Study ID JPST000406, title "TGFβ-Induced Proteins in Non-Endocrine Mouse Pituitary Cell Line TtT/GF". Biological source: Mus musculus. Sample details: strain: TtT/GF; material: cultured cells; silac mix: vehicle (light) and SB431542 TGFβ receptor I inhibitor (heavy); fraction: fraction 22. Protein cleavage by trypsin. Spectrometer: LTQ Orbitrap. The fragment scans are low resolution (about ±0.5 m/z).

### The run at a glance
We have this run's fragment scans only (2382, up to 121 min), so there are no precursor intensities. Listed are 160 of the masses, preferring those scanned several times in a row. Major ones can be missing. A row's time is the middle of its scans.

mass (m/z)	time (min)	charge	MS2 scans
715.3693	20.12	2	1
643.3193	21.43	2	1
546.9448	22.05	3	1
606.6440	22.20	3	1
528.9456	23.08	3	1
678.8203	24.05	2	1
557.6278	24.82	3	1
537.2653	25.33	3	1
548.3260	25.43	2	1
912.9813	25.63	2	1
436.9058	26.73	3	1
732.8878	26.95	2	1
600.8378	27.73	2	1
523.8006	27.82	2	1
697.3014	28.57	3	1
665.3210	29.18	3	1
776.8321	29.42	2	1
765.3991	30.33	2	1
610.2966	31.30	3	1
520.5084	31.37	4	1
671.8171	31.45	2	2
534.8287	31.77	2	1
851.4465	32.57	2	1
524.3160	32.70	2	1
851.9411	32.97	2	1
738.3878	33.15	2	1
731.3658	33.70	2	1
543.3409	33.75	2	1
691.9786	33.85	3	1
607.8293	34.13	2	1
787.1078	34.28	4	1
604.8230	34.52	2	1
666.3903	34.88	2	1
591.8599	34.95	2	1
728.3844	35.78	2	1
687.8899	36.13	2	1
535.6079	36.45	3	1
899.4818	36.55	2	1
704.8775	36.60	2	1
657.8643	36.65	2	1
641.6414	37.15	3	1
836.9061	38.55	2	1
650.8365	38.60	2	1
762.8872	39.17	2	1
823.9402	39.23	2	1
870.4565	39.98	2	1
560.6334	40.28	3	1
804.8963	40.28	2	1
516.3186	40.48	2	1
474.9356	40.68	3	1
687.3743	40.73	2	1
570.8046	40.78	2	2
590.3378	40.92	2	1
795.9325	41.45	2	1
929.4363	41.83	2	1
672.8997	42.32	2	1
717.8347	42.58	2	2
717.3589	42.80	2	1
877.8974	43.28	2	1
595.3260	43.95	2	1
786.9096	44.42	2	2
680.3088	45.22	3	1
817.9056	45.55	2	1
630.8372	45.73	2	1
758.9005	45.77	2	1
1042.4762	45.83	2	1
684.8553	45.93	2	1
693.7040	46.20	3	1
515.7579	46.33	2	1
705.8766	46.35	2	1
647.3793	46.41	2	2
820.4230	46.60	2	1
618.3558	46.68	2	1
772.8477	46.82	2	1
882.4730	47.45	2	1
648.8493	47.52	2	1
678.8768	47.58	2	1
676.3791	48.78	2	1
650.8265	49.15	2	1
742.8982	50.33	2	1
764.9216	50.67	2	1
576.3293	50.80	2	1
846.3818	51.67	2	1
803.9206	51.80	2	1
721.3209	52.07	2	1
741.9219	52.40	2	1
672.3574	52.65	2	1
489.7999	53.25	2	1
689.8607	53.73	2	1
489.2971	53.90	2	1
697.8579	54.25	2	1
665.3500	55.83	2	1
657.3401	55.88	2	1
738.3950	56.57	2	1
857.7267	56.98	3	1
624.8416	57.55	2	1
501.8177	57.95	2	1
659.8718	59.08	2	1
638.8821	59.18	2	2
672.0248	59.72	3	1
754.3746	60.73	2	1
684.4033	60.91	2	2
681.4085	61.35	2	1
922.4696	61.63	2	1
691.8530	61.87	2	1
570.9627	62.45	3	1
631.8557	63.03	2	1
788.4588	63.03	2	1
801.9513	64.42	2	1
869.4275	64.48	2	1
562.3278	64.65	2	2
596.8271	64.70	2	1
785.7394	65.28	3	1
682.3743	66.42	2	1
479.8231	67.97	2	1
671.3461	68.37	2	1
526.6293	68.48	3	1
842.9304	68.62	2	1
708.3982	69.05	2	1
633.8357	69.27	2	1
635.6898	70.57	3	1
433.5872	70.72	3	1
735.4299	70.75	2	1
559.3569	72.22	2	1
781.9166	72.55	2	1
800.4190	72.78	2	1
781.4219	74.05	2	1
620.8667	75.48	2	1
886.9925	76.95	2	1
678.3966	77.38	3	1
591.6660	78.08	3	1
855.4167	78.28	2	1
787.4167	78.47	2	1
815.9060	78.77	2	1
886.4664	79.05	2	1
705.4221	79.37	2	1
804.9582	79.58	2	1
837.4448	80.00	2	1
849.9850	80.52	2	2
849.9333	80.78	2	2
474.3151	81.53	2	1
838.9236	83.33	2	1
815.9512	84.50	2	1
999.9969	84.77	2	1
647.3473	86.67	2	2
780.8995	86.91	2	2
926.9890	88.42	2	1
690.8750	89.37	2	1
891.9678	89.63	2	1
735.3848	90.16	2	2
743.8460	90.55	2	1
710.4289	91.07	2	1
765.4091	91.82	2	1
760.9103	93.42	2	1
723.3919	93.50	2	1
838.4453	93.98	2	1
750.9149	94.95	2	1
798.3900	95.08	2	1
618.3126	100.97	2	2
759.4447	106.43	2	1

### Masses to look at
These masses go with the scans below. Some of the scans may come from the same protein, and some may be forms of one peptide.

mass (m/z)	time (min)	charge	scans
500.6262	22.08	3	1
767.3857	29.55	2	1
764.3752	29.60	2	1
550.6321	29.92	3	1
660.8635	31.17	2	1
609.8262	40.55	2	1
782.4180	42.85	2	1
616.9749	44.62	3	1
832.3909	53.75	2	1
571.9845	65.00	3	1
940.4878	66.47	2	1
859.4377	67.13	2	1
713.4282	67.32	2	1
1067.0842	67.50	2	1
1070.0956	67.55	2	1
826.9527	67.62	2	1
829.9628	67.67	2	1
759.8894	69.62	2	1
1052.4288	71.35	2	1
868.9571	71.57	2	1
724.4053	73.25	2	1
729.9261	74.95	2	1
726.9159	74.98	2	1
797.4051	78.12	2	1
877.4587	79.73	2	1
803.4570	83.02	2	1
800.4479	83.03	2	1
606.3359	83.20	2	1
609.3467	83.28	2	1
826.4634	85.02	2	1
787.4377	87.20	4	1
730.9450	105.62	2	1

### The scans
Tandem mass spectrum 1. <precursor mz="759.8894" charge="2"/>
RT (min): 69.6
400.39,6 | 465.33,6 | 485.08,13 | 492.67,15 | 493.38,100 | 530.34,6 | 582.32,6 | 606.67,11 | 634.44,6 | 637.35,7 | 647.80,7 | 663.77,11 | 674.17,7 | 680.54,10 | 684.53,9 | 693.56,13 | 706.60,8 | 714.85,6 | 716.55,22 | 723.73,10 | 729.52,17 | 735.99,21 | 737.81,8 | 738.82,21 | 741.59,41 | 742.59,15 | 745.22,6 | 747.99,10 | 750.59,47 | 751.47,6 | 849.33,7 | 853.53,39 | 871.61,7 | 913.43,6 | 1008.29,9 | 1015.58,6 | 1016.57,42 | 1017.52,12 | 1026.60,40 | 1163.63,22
Top hit: ELLFYC[Carbamidomethyl]SLPQSR[Label:13C(6)] - 0.99
Protein: Alpha-1-syntrophin (Snta1, Q61234)
Fragment annotation: [(493.38, "y4"), (582.32, "y9^2"), (693.56, "y6"), (750.59, "precursor-18^2"), (853.53, "y7"), (913.43, "b7"), (1016.57, "y8"), (1017.52, "y8 M+1"), (1026.60, "b8"), (1163.63, "y9")]

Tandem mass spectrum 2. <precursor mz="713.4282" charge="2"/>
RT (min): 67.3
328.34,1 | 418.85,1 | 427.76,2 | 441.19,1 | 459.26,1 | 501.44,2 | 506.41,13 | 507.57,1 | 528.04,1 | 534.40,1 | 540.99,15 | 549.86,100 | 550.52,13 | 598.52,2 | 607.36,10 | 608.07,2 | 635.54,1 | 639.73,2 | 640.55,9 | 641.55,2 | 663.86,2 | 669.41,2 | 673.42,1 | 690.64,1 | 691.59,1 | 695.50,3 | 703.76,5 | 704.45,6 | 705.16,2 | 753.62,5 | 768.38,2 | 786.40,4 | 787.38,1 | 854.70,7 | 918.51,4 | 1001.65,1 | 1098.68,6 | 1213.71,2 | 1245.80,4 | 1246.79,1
Top hit: VLDPFTIK[Label:13C(6)]PLDR[Label:13C(6)] - 0.99
Protein: Transketolase (Tkt, P40142)
Fragment annotation: [(501.44, "y8^2"), (506.41, "y4"), (507.57, "y4 M+1"), (540.99, "y9-18^2"), (549.86, "y9^2"), (598.52, "y10-18^2"), (607.36, "y10^2"), (640.55, "y5"), (641.55, "y5 M+1"), (704.45, "precursor-18^2"), (753.62, "y6"), (786.40, "b7"), (787.38, "b7 M+1"), (854.70, "y7"), (1098.68, "y9"), (1213.71, "y10"), (1245.80, "b11"), (1246.79, "b11 M+1")]

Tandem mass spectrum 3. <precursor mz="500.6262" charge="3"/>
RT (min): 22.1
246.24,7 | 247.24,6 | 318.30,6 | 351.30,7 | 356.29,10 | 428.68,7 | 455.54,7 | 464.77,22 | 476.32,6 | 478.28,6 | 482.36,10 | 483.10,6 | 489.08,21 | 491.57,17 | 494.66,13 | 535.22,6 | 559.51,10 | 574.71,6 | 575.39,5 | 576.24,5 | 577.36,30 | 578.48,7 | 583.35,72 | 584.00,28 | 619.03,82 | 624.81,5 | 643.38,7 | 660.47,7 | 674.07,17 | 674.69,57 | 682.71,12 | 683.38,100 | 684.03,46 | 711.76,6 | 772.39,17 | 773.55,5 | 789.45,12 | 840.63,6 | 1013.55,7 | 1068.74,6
Top hit: K[Label:13C(6)]EAPPMEK[Label:13C(6)]PEVVK[Label:13C(6)] - 0.99
Protein: Small ribosomal subunit protein uS19 (Rps15, P62843)
Fragment annotation: [(246.24, "b2-18"), (318.30, "b3-17"), (351.30, "y3"), (356.29, "y6^2"), (494.66, "precursor-18^3"), (559.51, "y5-18"), (575.39, "b10^2"), (577.36, "y5"), (578.48, "y5 M+1"), (583.35, "y10^2"), (619.03, "y11^2"), (624.81, "b11^2"), (643.38, "b6-17"), (660.47, "b6"), (674.69, "b12^2"), (683.38, "y12^2"), (772.39, "b7-17"), (773.55, "b7-17 M+1"), (789.45, "b7"), (840.63, "y7"), (1068.74, "y9")]

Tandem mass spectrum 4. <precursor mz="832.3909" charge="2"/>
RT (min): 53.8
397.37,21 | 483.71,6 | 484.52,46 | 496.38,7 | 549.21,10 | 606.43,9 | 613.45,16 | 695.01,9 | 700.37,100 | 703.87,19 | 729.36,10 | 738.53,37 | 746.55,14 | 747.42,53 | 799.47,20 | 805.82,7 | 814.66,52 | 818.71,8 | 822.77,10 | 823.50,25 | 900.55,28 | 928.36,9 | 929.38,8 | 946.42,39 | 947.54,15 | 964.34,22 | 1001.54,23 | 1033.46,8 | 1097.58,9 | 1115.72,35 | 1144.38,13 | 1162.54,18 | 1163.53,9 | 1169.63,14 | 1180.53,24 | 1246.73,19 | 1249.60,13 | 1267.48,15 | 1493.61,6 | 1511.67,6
Top hit: GISC[Carbamidomethyl]MNTTVSESPFK[Label:13C(6)] - 0.99
Protein: Inorganic pyrophosphatase (Ppa1, Q9D819)
Fragment annotation: [(397.37, "y3"), (484.52, "y4"), (549.21, "b5"), (613.45, "y5"), (695.01, "y12-18^2"), (700.37, "y6"), (703.87, "y12^2"), (738.53, "y13-18^2"), (747.42, "y13^2"), (799.47, "y7"), (823.50, "precursor-18^2"), (900.55, "y8"), (946.42, "b9-18"), (947.54, "b9-18 M+1"), (964.34, "b9"), (1001.54, "y9"), (1033.46, "b10-18"), (1097.58, "y10-18"), (1115.72, "y10"), (1162.54, "b11-18"), (1180.53, "b11"), (1246.73, "y11"), (1249.60, "b12-18"), (1267.48, "b12"), (1511.67, "b14")]

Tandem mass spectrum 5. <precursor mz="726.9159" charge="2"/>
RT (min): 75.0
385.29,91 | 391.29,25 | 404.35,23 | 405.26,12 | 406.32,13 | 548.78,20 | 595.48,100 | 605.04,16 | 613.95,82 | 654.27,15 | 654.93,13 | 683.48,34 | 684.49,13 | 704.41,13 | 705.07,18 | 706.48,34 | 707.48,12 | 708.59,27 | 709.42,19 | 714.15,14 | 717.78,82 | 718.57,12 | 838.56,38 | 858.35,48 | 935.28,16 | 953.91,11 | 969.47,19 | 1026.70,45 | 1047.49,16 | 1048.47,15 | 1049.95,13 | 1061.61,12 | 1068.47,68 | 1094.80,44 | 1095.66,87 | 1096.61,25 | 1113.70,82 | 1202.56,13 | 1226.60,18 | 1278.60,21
Top hit: LLISGMDQPLPLR - 0.99
Protein: Stimulator of interferon genes protein (Sting1, Q3TBT3)
Fragment annotation: [(385.29, "y3"), (595.48, "y5"), (605.04, "y11-18^2"), (613.95, "y11^2"), (717.78, "precursor-18^2"), (838.56, "y7"), (858.35, "b8"), (969.47, "y8"), (1026.70, "y9"), (1068.47, "b10"), (1113.70, "y10"), (1226.60, "y11"), (1278.60, "b12")]

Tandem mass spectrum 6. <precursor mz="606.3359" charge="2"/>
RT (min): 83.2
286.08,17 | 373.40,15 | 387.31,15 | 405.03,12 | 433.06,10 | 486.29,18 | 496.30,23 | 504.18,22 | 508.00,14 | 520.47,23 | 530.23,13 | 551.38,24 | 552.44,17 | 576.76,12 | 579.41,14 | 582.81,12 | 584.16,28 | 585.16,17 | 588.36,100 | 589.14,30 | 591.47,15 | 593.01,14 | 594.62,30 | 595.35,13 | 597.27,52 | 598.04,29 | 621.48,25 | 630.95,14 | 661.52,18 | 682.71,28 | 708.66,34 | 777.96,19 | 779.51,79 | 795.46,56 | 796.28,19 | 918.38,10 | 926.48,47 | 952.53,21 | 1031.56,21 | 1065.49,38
Top hit: GDLFASTFLIK - 0.99
Protein: Rabankyrin-5 (Ankfy1, Q810B6)
Fragment annotation: [(286.08, "b3"), (373.40, "y3"), (433.06, "b4"), (486.29, "b5-18"), (504.18, "b5"), (520.47, "y4"), (591.47, "b6"), (597.27, "precursor-18^2"), (621.48, "y5"), (708.66, "y6"), (779.51, "y7"), (926.48, "y8"), (952.53, "b9"), (1065.49, "b10")]

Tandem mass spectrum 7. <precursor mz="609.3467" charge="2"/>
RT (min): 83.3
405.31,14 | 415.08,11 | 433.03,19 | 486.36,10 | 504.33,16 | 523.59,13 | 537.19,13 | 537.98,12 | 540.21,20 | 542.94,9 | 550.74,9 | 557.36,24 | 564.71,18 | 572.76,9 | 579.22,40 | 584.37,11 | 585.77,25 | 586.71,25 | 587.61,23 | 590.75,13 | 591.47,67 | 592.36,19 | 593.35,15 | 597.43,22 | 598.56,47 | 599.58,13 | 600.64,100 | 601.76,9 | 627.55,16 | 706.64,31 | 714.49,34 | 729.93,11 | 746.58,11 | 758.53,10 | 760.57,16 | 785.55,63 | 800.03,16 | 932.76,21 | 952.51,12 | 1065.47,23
Compared with scan 6, the neutral mass is about 6.02 Da heavier. The peaks in common include that scan's b4, b5, b6, b9 and b10. Moved by the same mass: scan 6's y5 to 627.55, y6 to 714.49, y7 to 785.55, y8 to 932.76.
Top hit: GDLFASTFLIK[Label:13C(6)] - 0.99
Protein: Rabankyrin-5 (Ankfy1, Q810B6)
Fragment annotation: [(405.31, "a4"), (433.03, "b4"), (486.36, "b5-18"), (504.33, "b5"), (523.59, "y9^2"), (591.47, "b6"), (592.36, "b6 M+1"), (600.64, "precursor-18^2"), (627.55, "y5"), (714.49, "y6"), (785.55, "y7"), (932.76, "y8"), (952.51, "b9"), (1065.47, "b10")]

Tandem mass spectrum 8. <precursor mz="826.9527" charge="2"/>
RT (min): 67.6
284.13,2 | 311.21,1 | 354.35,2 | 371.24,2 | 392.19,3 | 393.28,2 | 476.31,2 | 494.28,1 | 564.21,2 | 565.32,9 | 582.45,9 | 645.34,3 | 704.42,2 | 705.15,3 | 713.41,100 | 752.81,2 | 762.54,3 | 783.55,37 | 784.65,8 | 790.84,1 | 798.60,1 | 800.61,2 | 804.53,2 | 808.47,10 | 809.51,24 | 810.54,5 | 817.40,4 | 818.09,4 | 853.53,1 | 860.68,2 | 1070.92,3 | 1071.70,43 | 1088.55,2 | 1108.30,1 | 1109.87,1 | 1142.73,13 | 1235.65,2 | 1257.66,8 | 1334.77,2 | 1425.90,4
Top hit: LNPADAPNPVVFVATK - 0.99
Protein: Metastasis-associated protein MTA2 (Mta2, Q9R190)
Fragment annotation: [(494.28, "b5-17"), (564.21, "b6-18"), (565.32, "y5 or b6-17"), (582.45, "b6"), (704.42, "y14-18^2"), (713.41, "y14^2"), (818.09, "precursor-18^2"), (1071.70, "y10"), (1088.55, "b11"), (1142.73, "y11"), (1257.66, "y12"), (1334.77, "b13"), (1425.90, "y14")]

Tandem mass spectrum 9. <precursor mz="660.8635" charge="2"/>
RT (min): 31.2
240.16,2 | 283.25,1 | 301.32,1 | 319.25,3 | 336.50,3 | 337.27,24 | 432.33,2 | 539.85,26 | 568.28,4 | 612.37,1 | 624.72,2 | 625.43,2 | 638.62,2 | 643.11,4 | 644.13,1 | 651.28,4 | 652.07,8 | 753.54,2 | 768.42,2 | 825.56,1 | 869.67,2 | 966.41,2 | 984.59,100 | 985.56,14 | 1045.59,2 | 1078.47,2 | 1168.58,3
Top hit: IR[Label:13C(6)]YESLTDPSK[Label:13C(6)] - 0.99
Protein: Heat shock protein HSP 90-alpha (Hsp90aa1, P07901) (or a close relative)
Fragment annotation: [(240.16, "y2"), (319.25, "y3-18"), (337.27, "y3"), (568.28, "b4"), (638.62, "b5-17"), (652.07, "precursor-18^2"), (768.42, "b6"), (869.67, "b7"), (966.41, "b8-18"), (984.59, "b8"), (985.56, "b8 M+1"), (1045.59, "y9"), (1168.58, "b10")]

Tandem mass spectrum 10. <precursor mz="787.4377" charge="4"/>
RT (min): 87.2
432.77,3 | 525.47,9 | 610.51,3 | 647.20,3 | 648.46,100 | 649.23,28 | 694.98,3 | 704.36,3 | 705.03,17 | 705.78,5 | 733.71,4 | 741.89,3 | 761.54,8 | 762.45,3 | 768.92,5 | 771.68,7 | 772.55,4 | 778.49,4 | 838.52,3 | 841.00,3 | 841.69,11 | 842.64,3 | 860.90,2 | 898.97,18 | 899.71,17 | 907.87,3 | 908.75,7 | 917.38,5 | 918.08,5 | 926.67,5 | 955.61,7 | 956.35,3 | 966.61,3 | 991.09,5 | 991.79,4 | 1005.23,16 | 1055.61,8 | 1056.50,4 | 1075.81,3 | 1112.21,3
Top hit: K[Label:13C(6)]DGSASGTTLLEALDC[Carbamidomethyl]ILPPTR[Label:13C(6)]PTDK[Label:13C(6)]PLR[Label:13C(6)] - 0.99
Protein: Elongation factor 1-alpha 1 (Eef1a1, P10126)
Fragment annotation: [(525.47, "y4"), (648.46, "y11^2"), (705.03, "y12^2"), (761.54, "y13^2"), (838.52, "y7"), (841.69, "y14^2"), (898.97, "y15^2"), (926.67, "b18^2"), (955.61, "y16^2"), (991.09, "y17^2"), (1005.23, "y28^3"), (1055.61, "y18^2"), (1112.21, "y19^2")]

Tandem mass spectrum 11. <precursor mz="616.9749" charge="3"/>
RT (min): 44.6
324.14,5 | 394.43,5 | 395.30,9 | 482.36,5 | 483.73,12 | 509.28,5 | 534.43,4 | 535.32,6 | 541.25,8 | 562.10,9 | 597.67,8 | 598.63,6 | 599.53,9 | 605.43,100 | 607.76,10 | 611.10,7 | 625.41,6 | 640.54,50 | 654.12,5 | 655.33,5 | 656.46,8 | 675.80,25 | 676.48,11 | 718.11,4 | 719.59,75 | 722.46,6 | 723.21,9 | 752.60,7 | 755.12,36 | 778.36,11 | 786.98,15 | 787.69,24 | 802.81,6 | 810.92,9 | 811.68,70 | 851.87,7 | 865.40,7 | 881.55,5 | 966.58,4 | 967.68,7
Top hit: QVLASAPTDNNLC[Carbamidomethyl]HFR[Label:13C(6)] - 0.99
Protein: Pyrroline-5-carboxylate reductase 3 (Pycr3, Q9DCC4)
Fragment annotation: [(324.14, "b3-17"), (395.30, "b4-17 or y9^3"), (482.36, "b5-17"), (483.73, "y7^2"), (541.25, "y8^2"), (611.10, "precursor-18^3"), (625.41, "y4"), (640.54, "y10^2"), (675.80, "y11^2"), (719.59, "y12^2"), (755.12, "y13^2"), (811.68, "y14^2"), (865.40, "b9-18"), (966.58, "y7")]

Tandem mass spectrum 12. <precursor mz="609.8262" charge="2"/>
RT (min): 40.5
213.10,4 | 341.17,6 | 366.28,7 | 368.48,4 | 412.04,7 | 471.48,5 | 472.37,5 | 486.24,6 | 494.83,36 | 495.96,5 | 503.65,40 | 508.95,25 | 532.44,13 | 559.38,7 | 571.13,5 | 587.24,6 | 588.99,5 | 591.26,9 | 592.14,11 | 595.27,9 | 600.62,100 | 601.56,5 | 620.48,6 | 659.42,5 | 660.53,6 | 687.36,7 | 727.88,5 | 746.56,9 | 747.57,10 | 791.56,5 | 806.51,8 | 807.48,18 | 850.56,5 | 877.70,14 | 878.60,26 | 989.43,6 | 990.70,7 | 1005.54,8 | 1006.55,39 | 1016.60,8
Top hit: LVQAFQYTDK[Label:13C(6)] - 0.99
Protein: Peroxiredoxin-4 (Prdx4, O08807)
Fragment annotation: [(213.10, "b2"), (341.17, "b3"), (494.83, "y8-18^2"), (503.65, "y8^2"), (532.44, "y4"), (559.38, "b5"), (600.62, "precursor-18^2"), (659.42, "a6"), (660.53, "y5"), (687.36, "b6"), (807.48, "y6"), (850.56, "b7"), (878.60, "y7"), (989.43, "y8-17"), (1006.55, "y8")]

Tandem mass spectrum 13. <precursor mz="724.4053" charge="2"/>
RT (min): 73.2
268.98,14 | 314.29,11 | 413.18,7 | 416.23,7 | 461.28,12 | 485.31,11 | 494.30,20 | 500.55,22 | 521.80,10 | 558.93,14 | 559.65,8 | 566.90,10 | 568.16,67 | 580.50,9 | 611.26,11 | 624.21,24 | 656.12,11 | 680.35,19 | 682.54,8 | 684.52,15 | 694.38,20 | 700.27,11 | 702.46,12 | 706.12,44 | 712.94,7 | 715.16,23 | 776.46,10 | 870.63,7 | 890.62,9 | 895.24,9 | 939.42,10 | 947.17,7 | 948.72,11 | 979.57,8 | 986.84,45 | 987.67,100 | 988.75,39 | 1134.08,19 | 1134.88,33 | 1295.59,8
Top hit: SLIFPNFEPLHK[Label:13C(6)] - 0.99
Protein: FERM, ARHGEF and pleckstrin domain-containing protein 1 (Farp1, F8VPU2)
Fragment annotation: [(314.29, "b3"), (461.28, "b4"), (494.30, "y8^2"), (500.55, "y4"), (568.16, "y9^2"), (776.46, "y6"), (890.62, "y7"), (948.72, "b8"), (987.67, "y8"), (988.75, "y8 M+1"), (1134.88, "y9"), (1295.59, "b11")]

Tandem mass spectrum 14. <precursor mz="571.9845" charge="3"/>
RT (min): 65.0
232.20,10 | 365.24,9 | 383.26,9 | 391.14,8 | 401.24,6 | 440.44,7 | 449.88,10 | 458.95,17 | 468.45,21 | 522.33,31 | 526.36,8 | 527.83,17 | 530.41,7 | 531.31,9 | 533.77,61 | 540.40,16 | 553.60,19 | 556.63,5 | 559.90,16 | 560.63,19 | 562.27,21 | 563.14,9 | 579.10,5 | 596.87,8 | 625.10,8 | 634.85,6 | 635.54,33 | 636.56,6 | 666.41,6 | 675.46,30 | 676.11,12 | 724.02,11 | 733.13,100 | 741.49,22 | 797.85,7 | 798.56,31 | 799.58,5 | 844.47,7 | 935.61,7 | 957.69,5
Top hit: DK[Label:13C(6)]DTLSIHYLMLPR[Label:13C(6)] - 0.99
Protein: Isoleucine--tRNA ligase, cytoplasmic (Iars1, Q8BU30)
Fragment annotation: [(232.20, "b2-18"), (365.24, "b3"), (449.88, "b8-18^2"), (458.95, "b8^2"), (468.45, "y7^2"), (522.33, "y4"), (531.31, "b9-18^2"), (533.77, "y13^3"), (540.40, "b9^2"), (562.27, "b5-17"), (563.14, "b5-17 M+1"), (596.87, "b10^2"), (625.10, "y10^2"), (635.54, "y5"), (636.56, "y5 M+1"), (666.41, "b6"), (675.46, "y11^2"), (724.02, "y12-18^2"), (733.13, "y12^2"), (798.56, "y6"), (799.58, "y6 M+1"), (935.61, "y7")]

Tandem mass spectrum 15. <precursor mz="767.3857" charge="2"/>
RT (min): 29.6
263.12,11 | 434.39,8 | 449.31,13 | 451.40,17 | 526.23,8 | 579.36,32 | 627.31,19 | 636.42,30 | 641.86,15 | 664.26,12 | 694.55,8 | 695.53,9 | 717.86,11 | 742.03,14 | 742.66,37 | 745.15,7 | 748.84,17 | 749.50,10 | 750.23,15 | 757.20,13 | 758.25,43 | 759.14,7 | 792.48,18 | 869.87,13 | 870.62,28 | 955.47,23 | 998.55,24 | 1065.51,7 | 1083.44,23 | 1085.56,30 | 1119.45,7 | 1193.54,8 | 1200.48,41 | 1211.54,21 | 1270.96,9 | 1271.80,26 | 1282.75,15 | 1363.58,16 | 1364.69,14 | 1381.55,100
Top hit: VYADSQQYQQAVK[Label:13C(6)] - 0.99
Protein: Periplakin (Ppl, Q9R269)
Fragment annotation: [(263.12, "b2"), (434.39, "y4-17"), (449.31, "b4"), (451.40, "y4"), (579.36, "y5"), (664.26, "b6"), (717.86, "y12^2"), (742.66, "y6"), (758.25, "precursor-18^2"), (792.48, "b7"), (870.62, "y7"), (955.47, "b8"), (998.55, "y8"), (1065.51, "b9-18"), (1083.44, "b9"), (1085.56, "y9"), (1193.54, "b10-18"), (1200.48, "y10"), (1211.54, "b10"), (1271.80, "y11"), (1282.75, "b11"), (1363.58, "b12-18"), (1381.55, "b12")]

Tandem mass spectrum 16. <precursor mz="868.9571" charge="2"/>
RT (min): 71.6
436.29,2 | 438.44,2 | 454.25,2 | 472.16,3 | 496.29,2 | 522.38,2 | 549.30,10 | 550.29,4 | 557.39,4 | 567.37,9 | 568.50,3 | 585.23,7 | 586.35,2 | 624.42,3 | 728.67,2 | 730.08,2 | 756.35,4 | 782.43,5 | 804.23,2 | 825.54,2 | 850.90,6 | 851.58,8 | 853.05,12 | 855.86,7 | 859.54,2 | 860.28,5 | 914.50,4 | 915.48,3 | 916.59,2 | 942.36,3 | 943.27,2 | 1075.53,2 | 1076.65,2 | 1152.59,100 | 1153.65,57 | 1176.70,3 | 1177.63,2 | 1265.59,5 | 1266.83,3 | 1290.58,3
Top hit: LLGSTIPLC[Carbamidomethyl]SAQWER[Label:13C(6)] - 0.99
Protein: Carnitine O-palmitoyltransferase 1, liver isoform (Cpt1a, P97742)
Fragment annotation: [(454.25, "b5-18"), (472.16, "b5"), (496.29, "y3"), (557.39, "a6"), (567.37, "b6-18"), (568.50, "b6-18 M+1"), (585.23, "b6"), (586.35, "b6 M+1"), (624.42, "y4"), (782.43, "y6"), (942.36, "y7"), (943.27, "y7 M+1"), (1152.59, "y9"), (1153.65, "y9 M+1"), (1265.59, "y10")]

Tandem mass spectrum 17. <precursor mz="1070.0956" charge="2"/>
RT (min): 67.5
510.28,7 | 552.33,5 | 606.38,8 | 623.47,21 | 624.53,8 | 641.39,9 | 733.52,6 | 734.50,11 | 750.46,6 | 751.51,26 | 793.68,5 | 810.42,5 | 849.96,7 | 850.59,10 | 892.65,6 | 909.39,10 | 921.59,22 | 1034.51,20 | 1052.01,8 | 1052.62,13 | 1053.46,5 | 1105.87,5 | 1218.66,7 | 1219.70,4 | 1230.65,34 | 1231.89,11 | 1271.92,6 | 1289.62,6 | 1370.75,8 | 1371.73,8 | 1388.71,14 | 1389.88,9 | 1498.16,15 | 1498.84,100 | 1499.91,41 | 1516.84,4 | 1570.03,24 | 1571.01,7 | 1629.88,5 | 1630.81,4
Top hit: LGGLTQAPGNPVLAVQINQDK[Label:13C(6)] - 0.99
Protein: Splicing factor U2AF 65 kDa subunit (U2af2, P26369)
Fragment annotation: [(510.28, "y4"), (552.33, "b6-18"), (606.38, "y5-17"), (623.47, "y5 or b7-18"), (641.39, "b7"), (733.52, "y6-18"), (734.50, "y6-17"), (751.51, "y6"), (850.59, "y7"), (892.65, "b10-17"), (909.39, "b10"), (921.59, "y8"), (1034.51, "y9"), (1218.66, "b13"), (1219.70, "b13 M+1"), (1230.65, "y11"), (1271.92, "b14-18"), (1289.62, "b14"), (1370.75, "b15-18"), (1388.71, "b15"), (1389.88, "b15 M+1"), (1498.84, "y14"), (1499.91, "y14 M+1"), (1516.84, "b16"), (1570.03, "y15"), (1571.01, "y15 M+1"), (1629.88, "b17"), (1630.81, "b17 M+1")]

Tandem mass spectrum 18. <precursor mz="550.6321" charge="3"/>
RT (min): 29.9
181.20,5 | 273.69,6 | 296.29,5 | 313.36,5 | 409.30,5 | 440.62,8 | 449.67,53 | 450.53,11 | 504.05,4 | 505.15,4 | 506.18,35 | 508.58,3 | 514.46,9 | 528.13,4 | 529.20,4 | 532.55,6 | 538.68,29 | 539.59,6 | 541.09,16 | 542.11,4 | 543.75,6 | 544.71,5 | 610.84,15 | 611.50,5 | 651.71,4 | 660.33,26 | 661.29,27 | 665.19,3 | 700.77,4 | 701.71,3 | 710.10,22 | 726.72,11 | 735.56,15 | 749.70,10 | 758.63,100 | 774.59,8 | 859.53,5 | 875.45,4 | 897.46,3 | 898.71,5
Top hit: K[Label:13C(6)]PVVGQC[Carbamidomethyl]TIDHLDR[Label:13C(6)] - 0.99
Protein: Myoferlin (Myof, Q69ZN7)
Fragment annotation: [(181.20, "y1"), (273.69, "y4^2"), (296.29, "y2"), (313.36, "b3-18"), (409.30, "y3"), (506.18, "y13^3"), (610.84, "y10^2"), (660.33, "y11^2"), (661.29, "y5"), (710.10, "y12^2"), (735.56, "b13^2"), (749.70, "y13-18^2"), (758.63, "y13^2"), (774.59, "y6"), (859.53, "b8-17"), (875.45, "y7")]

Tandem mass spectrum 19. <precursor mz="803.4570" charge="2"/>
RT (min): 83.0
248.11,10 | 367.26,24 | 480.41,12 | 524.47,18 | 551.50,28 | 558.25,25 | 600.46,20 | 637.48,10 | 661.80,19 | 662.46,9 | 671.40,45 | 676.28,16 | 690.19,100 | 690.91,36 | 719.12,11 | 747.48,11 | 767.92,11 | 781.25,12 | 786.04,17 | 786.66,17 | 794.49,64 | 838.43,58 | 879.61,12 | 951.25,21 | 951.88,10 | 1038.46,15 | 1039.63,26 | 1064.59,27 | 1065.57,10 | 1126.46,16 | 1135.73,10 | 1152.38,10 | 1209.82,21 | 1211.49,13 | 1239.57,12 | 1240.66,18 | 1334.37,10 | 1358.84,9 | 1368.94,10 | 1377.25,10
Top hit: LGILGLC[Carbamidomethyl]NTLAIEGR[Label:13C(6)] - 0.99
Protein: Peroxisomal multifunctional enzyme type 2 (Hsd17b4, P51660)
Fragment annotation: [(367.26, "y3"), (480.41, "y4"), (551.50, "y5"), (794.49, "precursor-18^2"), (879.61, "y8"), (1039.63, "y9"), (1135.73, "y10-17"), (1209.82, "y11"), (1368.94, "b13")]

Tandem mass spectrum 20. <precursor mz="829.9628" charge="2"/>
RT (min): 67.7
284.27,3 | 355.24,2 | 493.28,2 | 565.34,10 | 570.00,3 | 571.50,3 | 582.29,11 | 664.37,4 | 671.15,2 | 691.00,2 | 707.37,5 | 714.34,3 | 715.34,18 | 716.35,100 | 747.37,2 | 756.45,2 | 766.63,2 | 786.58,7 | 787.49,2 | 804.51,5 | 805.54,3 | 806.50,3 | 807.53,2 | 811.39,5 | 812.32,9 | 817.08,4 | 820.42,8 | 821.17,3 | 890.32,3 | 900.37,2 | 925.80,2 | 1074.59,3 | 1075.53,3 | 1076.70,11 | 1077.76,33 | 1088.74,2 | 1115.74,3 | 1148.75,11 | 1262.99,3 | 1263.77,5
Relative to scan 8, this peptide measures about 6.02 Da heavier. Recurring here: that scan's b6 and b11. Shifted by that mass, divided by the ion's charge: scan 8's y10 to 1077.76, y11 to 1148.75, y12 to 1263.77, y14^2 to 716.35.
Top hit: LNPADAPNPVVFVATK[Label:13C(6)] - 0.90
Protein: Metastasis-associated protein MTA2 (Mta2, Q9R190)
Fragment annotation: [(493.28, "b5-18"), (565.34, "b6-17"), (571.50, "y5"), (582.29, "b6"), (716.35, "y14^2"), (821.17, "precursor-18^2"), (890.32, "b9"), (1077.76, "y10"), (1088.74, "b11"), (1148.75, "y11"), (1263.77, "y12")]

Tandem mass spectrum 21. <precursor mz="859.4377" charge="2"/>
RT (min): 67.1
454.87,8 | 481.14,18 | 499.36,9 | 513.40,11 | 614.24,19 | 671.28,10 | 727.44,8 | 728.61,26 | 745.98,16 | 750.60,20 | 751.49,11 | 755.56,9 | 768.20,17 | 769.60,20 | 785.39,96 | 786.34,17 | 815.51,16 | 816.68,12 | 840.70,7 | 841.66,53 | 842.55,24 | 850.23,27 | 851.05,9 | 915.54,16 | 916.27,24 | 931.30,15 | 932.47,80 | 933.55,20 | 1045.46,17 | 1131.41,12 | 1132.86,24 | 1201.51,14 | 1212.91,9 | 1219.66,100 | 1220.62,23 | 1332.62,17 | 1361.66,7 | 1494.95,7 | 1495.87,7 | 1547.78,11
Top hit: LGNTISSLFGGGTSSDAK[Label:13C(6)] - 0.99
Protein: Hypoxia up-regulated protein 1 (Hyou1, Q9JKR6)
Fragment annotation: [(481.14, "b5-18"), (499.36, "b5"), (513.40, "y5"), (614.24, "y6"), (671.28, "y7"), (728.61, "y8"), (769.60, "b8-17"), (785.39, "y9"), (915.54, "b9-18"), (932.47, "y10"), (1045.46, "y11"), (1201.51, "y13-18"), (1219.66, "y13"), (1220.62, "y13 M+1"), (1332.62, "y14"), (1361.66, "b15-18"), (1494.95, "b16"), (1495.87, "b16 M+1"), (1547.78, "y16 or b17-18")]

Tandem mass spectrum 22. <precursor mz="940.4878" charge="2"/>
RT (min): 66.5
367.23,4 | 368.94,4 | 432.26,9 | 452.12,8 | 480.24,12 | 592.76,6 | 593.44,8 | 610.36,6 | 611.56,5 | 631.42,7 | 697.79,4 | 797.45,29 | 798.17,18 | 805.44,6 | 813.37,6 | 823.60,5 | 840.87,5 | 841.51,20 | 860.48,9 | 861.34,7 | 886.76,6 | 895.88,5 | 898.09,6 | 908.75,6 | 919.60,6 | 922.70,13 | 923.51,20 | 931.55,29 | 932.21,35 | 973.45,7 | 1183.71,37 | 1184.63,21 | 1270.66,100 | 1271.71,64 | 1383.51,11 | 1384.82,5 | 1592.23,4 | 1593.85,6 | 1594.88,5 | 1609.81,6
Top hit: QASPLISPLLNDQAC[Carbamidomethyl]PR - 0.99
Protein: FERM, ARHGEF and pleckstrin domain-containing protein 1 (Farp1, F8VPU2)
Fragment annotation: [(367.23, "b4-17"), (432.26, "y3"), (480.24, "b5-17"), (593.44, "b6-17"), (610.36, "b6"), (631.42, "y5"), (797.45, "y14^2"), (840.87, "y15^2"), (860.48, "y7"), (931.55, "precursor-18^2"), (973.45, "y8"), (1183.71, "y10"), (1184.63, "y10 M+1"), (1270.66, "y11"), (1271.71, "y11 M+1"), (1593.85, "y14"), (1594.88, "y14 M+1")]

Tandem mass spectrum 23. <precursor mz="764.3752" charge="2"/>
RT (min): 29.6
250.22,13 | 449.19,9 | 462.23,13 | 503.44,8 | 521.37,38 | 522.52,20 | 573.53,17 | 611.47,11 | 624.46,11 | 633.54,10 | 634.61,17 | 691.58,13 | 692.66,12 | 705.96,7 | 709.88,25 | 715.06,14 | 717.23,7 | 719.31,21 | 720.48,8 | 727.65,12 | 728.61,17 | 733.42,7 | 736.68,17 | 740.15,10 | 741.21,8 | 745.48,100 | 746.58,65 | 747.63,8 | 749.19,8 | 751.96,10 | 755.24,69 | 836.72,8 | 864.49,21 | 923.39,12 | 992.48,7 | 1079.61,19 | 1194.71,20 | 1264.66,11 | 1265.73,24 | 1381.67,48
Against scan 15, this peptide measures about 6.02 Da lighter. The peaks in common include that scan's b4 and b12. Shifted by that mass: that scan's y5 to 573.53, y6 to 736.68, y7 to 864.49, y8 to 992.48, y9 to 1079.61.
Top hit: VYADSQQYQQAVK - 0.99
Protein: Periplakin (Ppl, Q9R269)
Fragment annotation: [(449.19, "b4"), (573.53, "y5"), (624.46, "y11-18^2"), (633.54, "y11^2"), (705.96, "y12-18^2"), (715.06, "y12^2"), (736.68, "y6"), (755.24, "precursor-18^2"), (864.49, "y7"), (992.48, "y8"), (1079.61, "y9"), (1194.71, "y10"), (1264.66, "b11-18"), (1265.73, "y11"), (1381.67, "b12")]

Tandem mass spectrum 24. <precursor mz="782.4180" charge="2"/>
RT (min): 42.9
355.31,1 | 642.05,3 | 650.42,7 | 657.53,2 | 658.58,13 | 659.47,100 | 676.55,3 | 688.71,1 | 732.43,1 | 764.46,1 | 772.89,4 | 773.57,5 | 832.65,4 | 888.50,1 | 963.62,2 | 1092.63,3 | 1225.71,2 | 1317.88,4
Top hit: FVPQEMGVHTVSVK[Label:13C(6)] - 0.90
Protein: Filamin-B (Flnb, Q80X90)
Fragment annotation: [(650.42, "y12-18^2"), (658.58, "y6-18"), (659.47, "y12^2"), (676.55, "y6"), (732.43, "b6"), (773.57, "precursor-18^2"), (832.65, "y8"), (888.50, "b8"), (963.62, "y9"), (1092.63, "y10"), (1225.71, "b11"), (1317.88, "y12")]

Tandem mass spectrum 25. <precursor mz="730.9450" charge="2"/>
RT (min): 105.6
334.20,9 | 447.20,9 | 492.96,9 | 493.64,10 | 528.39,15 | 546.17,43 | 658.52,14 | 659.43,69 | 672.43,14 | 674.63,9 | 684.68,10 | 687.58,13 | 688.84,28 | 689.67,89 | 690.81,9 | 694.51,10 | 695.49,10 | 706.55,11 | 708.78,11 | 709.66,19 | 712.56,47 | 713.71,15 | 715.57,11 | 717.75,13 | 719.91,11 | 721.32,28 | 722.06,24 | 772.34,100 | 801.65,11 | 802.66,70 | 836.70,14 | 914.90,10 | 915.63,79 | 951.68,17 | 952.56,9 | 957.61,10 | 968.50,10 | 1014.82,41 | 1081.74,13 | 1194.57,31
Top hit: DSMLVLLPVLLNK[Label:13C(6)] - 0.99
Protein: Syntaxin-binding protein 3 (Stxbp3, Q60770)
Fragment annotation: [(334.20, "b3"), (447.20, "b4"), (493.64, "y4"), (528.39, "b5-18"), (546.17, "b5"), (659.43, "b6"), (672.43, "y6-17"), (689.67, "y6"), (690.81, "y6 M+1"), (722.06, "precursor-18^2"), (772.34, "b7"), (802.66, "y7"), (915.63, "y8"), (968.50, "b9"), (1014.82, "y9"), (1081.74, "b10"), (1194.57, "b11")]

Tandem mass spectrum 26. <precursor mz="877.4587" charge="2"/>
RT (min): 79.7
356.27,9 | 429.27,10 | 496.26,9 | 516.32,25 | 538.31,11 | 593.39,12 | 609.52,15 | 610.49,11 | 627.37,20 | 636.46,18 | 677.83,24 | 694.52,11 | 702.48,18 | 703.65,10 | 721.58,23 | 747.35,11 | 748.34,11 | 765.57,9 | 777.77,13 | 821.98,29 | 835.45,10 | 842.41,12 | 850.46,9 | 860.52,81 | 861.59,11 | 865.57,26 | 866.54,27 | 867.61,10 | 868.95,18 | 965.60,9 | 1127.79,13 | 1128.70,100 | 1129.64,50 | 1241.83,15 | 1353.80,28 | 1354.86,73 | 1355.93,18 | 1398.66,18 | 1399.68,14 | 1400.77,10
Top hit: ISLSPEYVYSVSTFR[Label:13C(6)] - 0.99
Protein: Collagen alpha-3(VI) chain (Col6a3, E9PWQ3)
Fragment annotation: [(429.27, "y3"), (516.32, "y4"), (609.52, "b6-18"), (627.37, "b6"), (702.48, "y6"), (703.65, "y6 M+1"), (777.77, "y13^2"), (865.57, "y7"), (1127.79, "y9"), (1353.80, "y11")]

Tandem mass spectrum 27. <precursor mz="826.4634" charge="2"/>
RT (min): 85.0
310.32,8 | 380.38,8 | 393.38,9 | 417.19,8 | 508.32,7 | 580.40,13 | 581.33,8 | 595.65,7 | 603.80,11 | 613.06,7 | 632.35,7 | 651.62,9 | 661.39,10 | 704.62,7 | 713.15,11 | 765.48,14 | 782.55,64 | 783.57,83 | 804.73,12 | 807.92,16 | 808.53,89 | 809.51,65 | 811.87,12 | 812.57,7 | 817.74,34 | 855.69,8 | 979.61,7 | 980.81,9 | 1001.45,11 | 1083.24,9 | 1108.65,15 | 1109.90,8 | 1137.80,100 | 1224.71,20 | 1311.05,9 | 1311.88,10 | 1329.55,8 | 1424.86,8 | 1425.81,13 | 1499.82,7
Top hit: VQLSSPGQLFTALER[Label:13C(6)] - 0.90
Protein: Alpha-mannosidase 2C1 (Man2c1, Q91W89)
Fragment annotation: [(310.32, "y2"), (613.06, "y11^2"), (651.62, "b7-18"), (713.15, "y13^2"), (817.74, "precursor-18^2"), (855.69, "y7"), (1137.80, "y10"), (1224.71, "y11"), (1311.88, "y12"), (1424.86, "y13")]

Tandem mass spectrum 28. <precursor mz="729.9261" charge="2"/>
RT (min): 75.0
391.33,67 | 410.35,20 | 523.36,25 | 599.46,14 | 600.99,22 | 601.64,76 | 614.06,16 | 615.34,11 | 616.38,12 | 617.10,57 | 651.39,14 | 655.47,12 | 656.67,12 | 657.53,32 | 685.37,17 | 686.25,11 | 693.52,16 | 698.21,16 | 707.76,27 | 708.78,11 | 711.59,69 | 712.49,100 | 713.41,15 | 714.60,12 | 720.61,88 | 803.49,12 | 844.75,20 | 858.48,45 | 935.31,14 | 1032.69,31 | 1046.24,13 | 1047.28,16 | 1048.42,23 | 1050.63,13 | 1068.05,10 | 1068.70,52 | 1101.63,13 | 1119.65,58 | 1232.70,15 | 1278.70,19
Against scan 5, this peptide measures about 6.02 Da heavier. Shared peaks include that scan's b8, b10 and b12. Moved by the same mass: scan 5's y3 to 391.33, y5 to 601.64, y7 to 844.75, y9 to 1032.69, y10 to 1119.65.
Top hit: LLISGMDQPLPLR[Label:13C(6)] - 0.99
Protein: Stimulator of interferon genes protein (Sting1, Q3TBT3)
Fragment annotation: [(391.33, "y3"), (601.64, "y5"), (615.34, "b6"), (617.10, "y11^2"), (712.49, "b7-18 or y6-17"), (720.61, "precursor-18^2"), (844.75, "y7"), (858.48, "b8"), (1032.69, "y9"), (1050.63, "b10-18"), (1068.70, "b10"), (1101.63, "y10-18"), (1119.65, "y10"), (1232.70, "y11"), (1278.70, "b12")]

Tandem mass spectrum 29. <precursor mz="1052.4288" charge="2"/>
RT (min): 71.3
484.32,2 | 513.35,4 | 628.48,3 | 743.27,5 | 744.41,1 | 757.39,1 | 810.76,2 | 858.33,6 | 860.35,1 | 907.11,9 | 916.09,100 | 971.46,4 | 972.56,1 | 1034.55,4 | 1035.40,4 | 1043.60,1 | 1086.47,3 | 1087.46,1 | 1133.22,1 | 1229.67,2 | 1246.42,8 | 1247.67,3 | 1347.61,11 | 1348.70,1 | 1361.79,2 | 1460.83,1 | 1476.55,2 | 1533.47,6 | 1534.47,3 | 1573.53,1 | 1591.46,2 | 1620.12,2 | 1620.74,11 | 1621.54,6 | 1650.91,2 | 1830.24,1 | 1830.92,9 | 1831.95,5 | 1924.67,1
Top hit: C[Carbamidomethyl]IPISWTC[Carbamidomethyl]DLDDDC[Carbamidomethyl]GDR[Label:13C(6)] - 0.99
Protein: Prolow-density lipoprotein receptor-related protein 1 (Lrp1, Q91ZX7)
Fragment annotation: [(484.32, "b4"), (513.35, "y4"), (628.48, "y5"), (743.27, "y6"), (744.41, "y6 M+1"), (757.39, "b6"), (810.76, "y13^2"), (907.11, "y15-18^2"), (916.09, "y15^2"), (971.46, "y8"), (972.56, "y8 M+1"), (1086.47, "y9"), (1087.46, "y9 M+1"), (1347.61, "y11"), (1348.70, "y11 M+1"), (1533.47, "y12"), (1534.47, "y12 M+1"), (1591.46, "b13"), (1620.74, "y13"), (1830.92, "y15"), (1831.95, "y15 M+1")]

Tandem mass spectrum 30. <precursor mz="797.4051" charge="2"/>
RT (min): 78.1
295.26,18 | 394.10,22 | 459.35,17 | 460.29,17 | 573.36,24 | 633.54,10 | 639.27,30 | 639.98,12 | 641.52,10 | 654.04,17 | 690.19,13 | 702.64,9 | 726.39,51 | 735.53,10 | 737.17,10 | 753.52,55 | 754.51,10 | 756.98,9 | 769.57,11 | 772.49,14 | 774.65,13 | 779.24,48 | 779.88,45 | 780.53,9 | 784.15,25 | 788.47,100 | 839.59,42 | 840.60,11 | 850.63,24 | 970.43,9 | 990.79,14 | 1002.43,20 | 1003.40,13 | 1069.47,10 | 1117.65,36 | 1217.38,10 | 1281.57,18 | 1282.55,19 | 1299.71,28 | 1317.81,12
Top hit: LYTVDYLSNMVGGR[Label:13C(6)] - 0.99
Protein: Bleomycin hydrolase (Blmh, Q8R016)
Fragment annotation: [(295.26, "y3"), (394.10, "y4"), (459.35, "b4-18"), (639.27, "y6"), (726.39, "y7"), (788.47, "precursor-18^2"), (839.59, "y8"), (840.60, "y8 M+1"), (850.63, "b7-18"), (1002.43, "y9"), (1003.40, "y9 M+1"), (1069.47, "b9"), (1117.65, "y10"), (1281.57, "b11-18"), (1282.55, "b11-17"), (1299.71, "b11"), (1317.81, "y12")]

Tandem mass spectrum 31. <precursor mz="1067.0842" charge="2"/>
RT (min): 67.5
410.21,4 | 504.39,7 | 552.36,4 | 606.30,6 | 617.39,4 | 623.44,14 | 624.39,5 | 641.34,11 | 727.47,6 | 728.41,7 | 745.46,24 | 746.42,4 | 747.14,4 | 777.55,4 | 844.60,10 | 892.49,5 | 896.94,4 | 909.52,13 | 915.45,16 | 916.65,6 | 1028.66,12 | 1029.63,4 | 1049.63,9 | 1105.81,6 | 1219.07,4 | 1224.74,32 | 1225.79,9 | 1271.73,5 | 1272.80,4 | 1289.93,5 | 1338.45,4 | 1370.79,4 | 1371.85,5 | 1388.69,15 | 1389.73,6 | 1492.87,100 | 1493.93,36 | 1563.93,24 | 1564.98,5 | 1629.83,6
Relative to scan 17, this peptide measures about 6.02 Da lighter. Shared peaks include that scan's b7, b10, b14, b15 and b17. Moved by the same mass: that scan's y4 to 504.39, y6 to 745.46, y7 to 844.60, y8 to 915.45, y9 to 1028.66.
Top hit: LGGLTQAPGNPVLAVQINQDK - 0.99
Protein: Splicing factor U2AF 65 kDa subunit (U2af2, P26369)
Fragment annotation: [(504.39, "y4"), (552.36, "b6-18"), (617.39, "y5"), (623.44, "b7-18"), (641.34, "b7"), (727.47, "y6-18"), (728.41, "y6-17"), (745.46, "y6"), (746.42, "y6 M+1"), (747.14, "y14^2"), (777.55, "b9-18"), (844.60, "y7"), (892.49, "b10-17"), (909.52, "b10"), (915.45, "y8"), (916.65, "y8 M+1"), (1028.66, "y9"), (1029.63, "y9 M+1"), (1105.81, "b12"), (1224.74, "y11"), (1225.79, "y11 M+1"), (1271.73, "b14-18"), (1289.93, "b14"), (1370.79, "b15-18"), (1371.85, "b15-17"), (1388.69, "b15"), (1389.73, "b15 M+1"), (1492.87, "y14"), (1493.93, "y14 M+1"), (1563.93, "y15"), (1564.98, "y15 M+1"), (1629.83, "b17")]

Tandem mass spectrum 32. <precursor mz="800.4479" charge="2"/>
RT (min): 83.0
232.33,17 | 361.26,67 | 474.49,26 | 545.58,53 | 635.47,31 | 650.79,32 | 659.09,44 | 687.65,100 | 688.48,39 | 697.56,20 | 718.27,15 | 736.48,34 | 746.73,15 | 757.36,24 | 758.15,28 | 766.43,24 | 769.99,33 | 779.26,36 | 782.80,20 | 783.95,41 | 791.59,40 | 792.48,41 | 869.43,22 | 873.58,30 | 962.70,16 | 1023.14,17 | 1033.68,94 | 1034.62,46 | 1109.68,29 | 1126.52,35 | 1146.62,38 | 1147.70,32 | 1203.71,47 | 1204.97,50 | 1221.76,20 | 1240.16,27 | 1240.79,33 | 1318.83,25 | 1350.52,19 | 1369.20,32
Against scan 19, this peptide measures about 6.02 Da lighter. Shifted by that mass: that scan's y3 to 361.26, y4 to 474.49, y5 to 545.58, y8 to 873.58, y9 to 1033.68.
Top hit: LGILGLC[Carbamidomethyl]NTLAIEGR - 0.99
Protein: Peroxisomal multifunctional enzyme type 2 (Hsd17b4, P51660)
Fragment annotation: [(232.33, "y2"), (361.26, "y3"), (474.49, "y4"), (545.58, "y5"), (659.09, "y12^2"), (791.59, "precursor-18^2"), (873.58, "y8"), (1033.68, "y9"), (1034.62, "y9 M+1"), (1109.68, "b11-17"), (1126.52, "b11"), (1146.62, "y10"), (1147.70, "y10 M+1"), (1203.71, "y11"), (1221.76, "b12-18")]

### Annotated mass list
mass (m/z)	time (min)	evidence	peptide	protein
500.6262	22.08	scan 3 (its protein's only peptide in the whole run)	K[Label:13C(6)]EAPPMEK[Label:13C(6)]PEVVK[Label:13C(6)]	Rps15 (rests on one peptide)
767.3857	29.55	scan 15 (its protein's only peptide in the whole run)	VYADSQQYQQAVK[Label:13C(6)]	Ppl (rests on one peptide)
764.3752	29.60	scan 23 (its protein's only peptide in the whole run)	VYADSQQYQQAVK	Ppl (rests on one peptide)
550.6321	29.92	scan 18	K[Label:13C(6)]PVVGQC[Carbamidomethyl]TIDHLDR[Label:13C(6)]	Myof
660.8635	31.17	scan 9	IR[Label:13C(6)]YESLTDPSK[Label:13C(6)]	Hsp90aa1 (or a close relative)
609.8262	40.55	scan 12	LVQAFQYTDK[Label:13C(6)]	Prdx4
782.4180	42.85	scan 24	FVPQEMGVHTVSVK[Label:13C(6)]	Flnb
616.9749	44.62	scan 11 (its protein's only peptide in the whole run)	QVLASAPTDNNLC[Carbamidomethyl]HFR[Label:13C(6)]	Pycr3 (rests on one peptide)
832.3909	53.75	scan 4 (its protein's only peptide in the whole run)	GISC[Carbamidomethyl]MNTTVSESPFK[Label:13C(6)]	Ppa1 (rests on one peptide)
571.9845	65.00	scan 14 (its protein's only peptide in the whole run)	DK[Label:13C(6)]DTLSIHYLMLPR[Label:13C(6)]	Iars1 (rests on one peptide)
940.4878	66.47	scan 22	QASPLISPLLNDQAC[Carbamidomethyl]PR	Farp1
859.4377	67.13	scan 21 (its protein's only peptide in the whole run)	LGNTISSLFGGGTSSDAK[Label:13C(6)]	Hyou1 (rests on one peptide)
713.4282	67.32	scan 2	VLDPFTIK[Label:13C(6)]PLDR[Label:13C(6)]	Tkt
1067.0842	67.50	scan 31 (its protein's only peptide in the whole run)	LGGLTQAPGNPVLAVQINQDK	U2af2 (rests on one peptide)
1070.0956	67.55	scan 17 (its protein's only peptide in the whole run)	LGGLTQAPGNPVLAVQINQDK[Label:13C(6)]	U2af2 (rests on one peptide)
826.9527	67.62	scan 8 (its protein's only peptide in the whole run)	LNPADAPNPVVFVATK	Mta2 (rests on one peptide)
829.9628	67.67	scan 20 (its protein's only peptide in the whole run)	LNPADAPNPVVFVATK[Label:13C(6)]	Mta2 (rests on one peptide)
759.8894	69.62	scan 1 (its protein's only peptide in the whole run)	ELLFYC[Carbamidomethyl]SLPQSR[Label:13C(6)]	Snta1 (rests on one peptide)
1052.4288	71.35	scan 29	C[Carbamidomethyl]IPISWTC[Carbamidomethyl]DLDDDC[Carbamidomethyl]GDR[Label:13C(6)]	Lrp1
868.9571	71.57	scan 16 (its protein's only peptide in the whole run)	LLGSTIPLC[Carbamidomethyl]SAQWER[Label:13C(6)]	Cpt1a (rests on one peptide)
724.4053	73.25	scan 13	SLIFPNFEPLHK[Label:13C(6)]	Farp1
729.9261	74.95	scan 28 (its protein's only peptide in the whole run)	LLISGMDQPLPLR[Label:13C(6)]	Sting1 (rests on one peptide)
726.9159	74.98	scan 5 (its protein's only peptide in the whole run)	LLISGMDQPLPLR	Sting1 (rests on one peptide)
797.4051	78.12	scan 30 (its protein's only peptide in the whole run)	LYTVDYLSNMVGGR[Label:13C(6)]	Blmh (rests on one peptide)
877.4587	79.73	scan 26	ISLSPEYVYSVSTFR[Label:13C(6)]	Col6a3
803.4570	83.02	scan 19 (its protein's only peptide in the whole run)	LGILGLC[Carbamidomethyl]NTLAIEGR[Label:13C(6)]	Hsd17b4 (rests on one peptide)
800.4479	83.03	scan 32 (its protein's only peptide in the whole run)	LGILGLC[Carbamidomethyl]NTLAIEGR	Hsd17b4 (rests on one peptide)
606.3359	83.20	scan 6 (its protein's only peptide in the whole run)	GDLFASTFLIK	Ankfy1 (rests on one peptide)
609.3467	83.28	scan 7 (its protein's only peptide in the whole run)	GDLFASTFLIK[Label:13C(6)]	Ankfy1 (rests on one peptide)
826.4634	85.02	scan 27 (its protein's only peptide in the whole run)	VQLSSPGQLFTALER[Label:13C(6)]	Man2c1 (rests on one peptide)
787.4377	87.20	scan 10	K[Label:13C(6)]DGSASGTTLLEALDC[Carbamidomethyl]ILPPTR[Label:13C(6)]PTDK[Label:13C(6)]PLR[Label:13C(6)]	Eef1a1
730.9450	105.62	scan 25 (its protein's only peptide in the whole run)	DSMLVLLPVLLNK[Label:13C(6)]	Stxbp3 (rests on one peptide)

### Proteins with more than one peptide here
- Scans 13 and 22: 2 peptides of FERM, ARHGEF and pleckstrin domain-containing protein 1 (Farp1, F8VPU2). These scans cover residues 510-526 and 584-595 of its 1048 residues.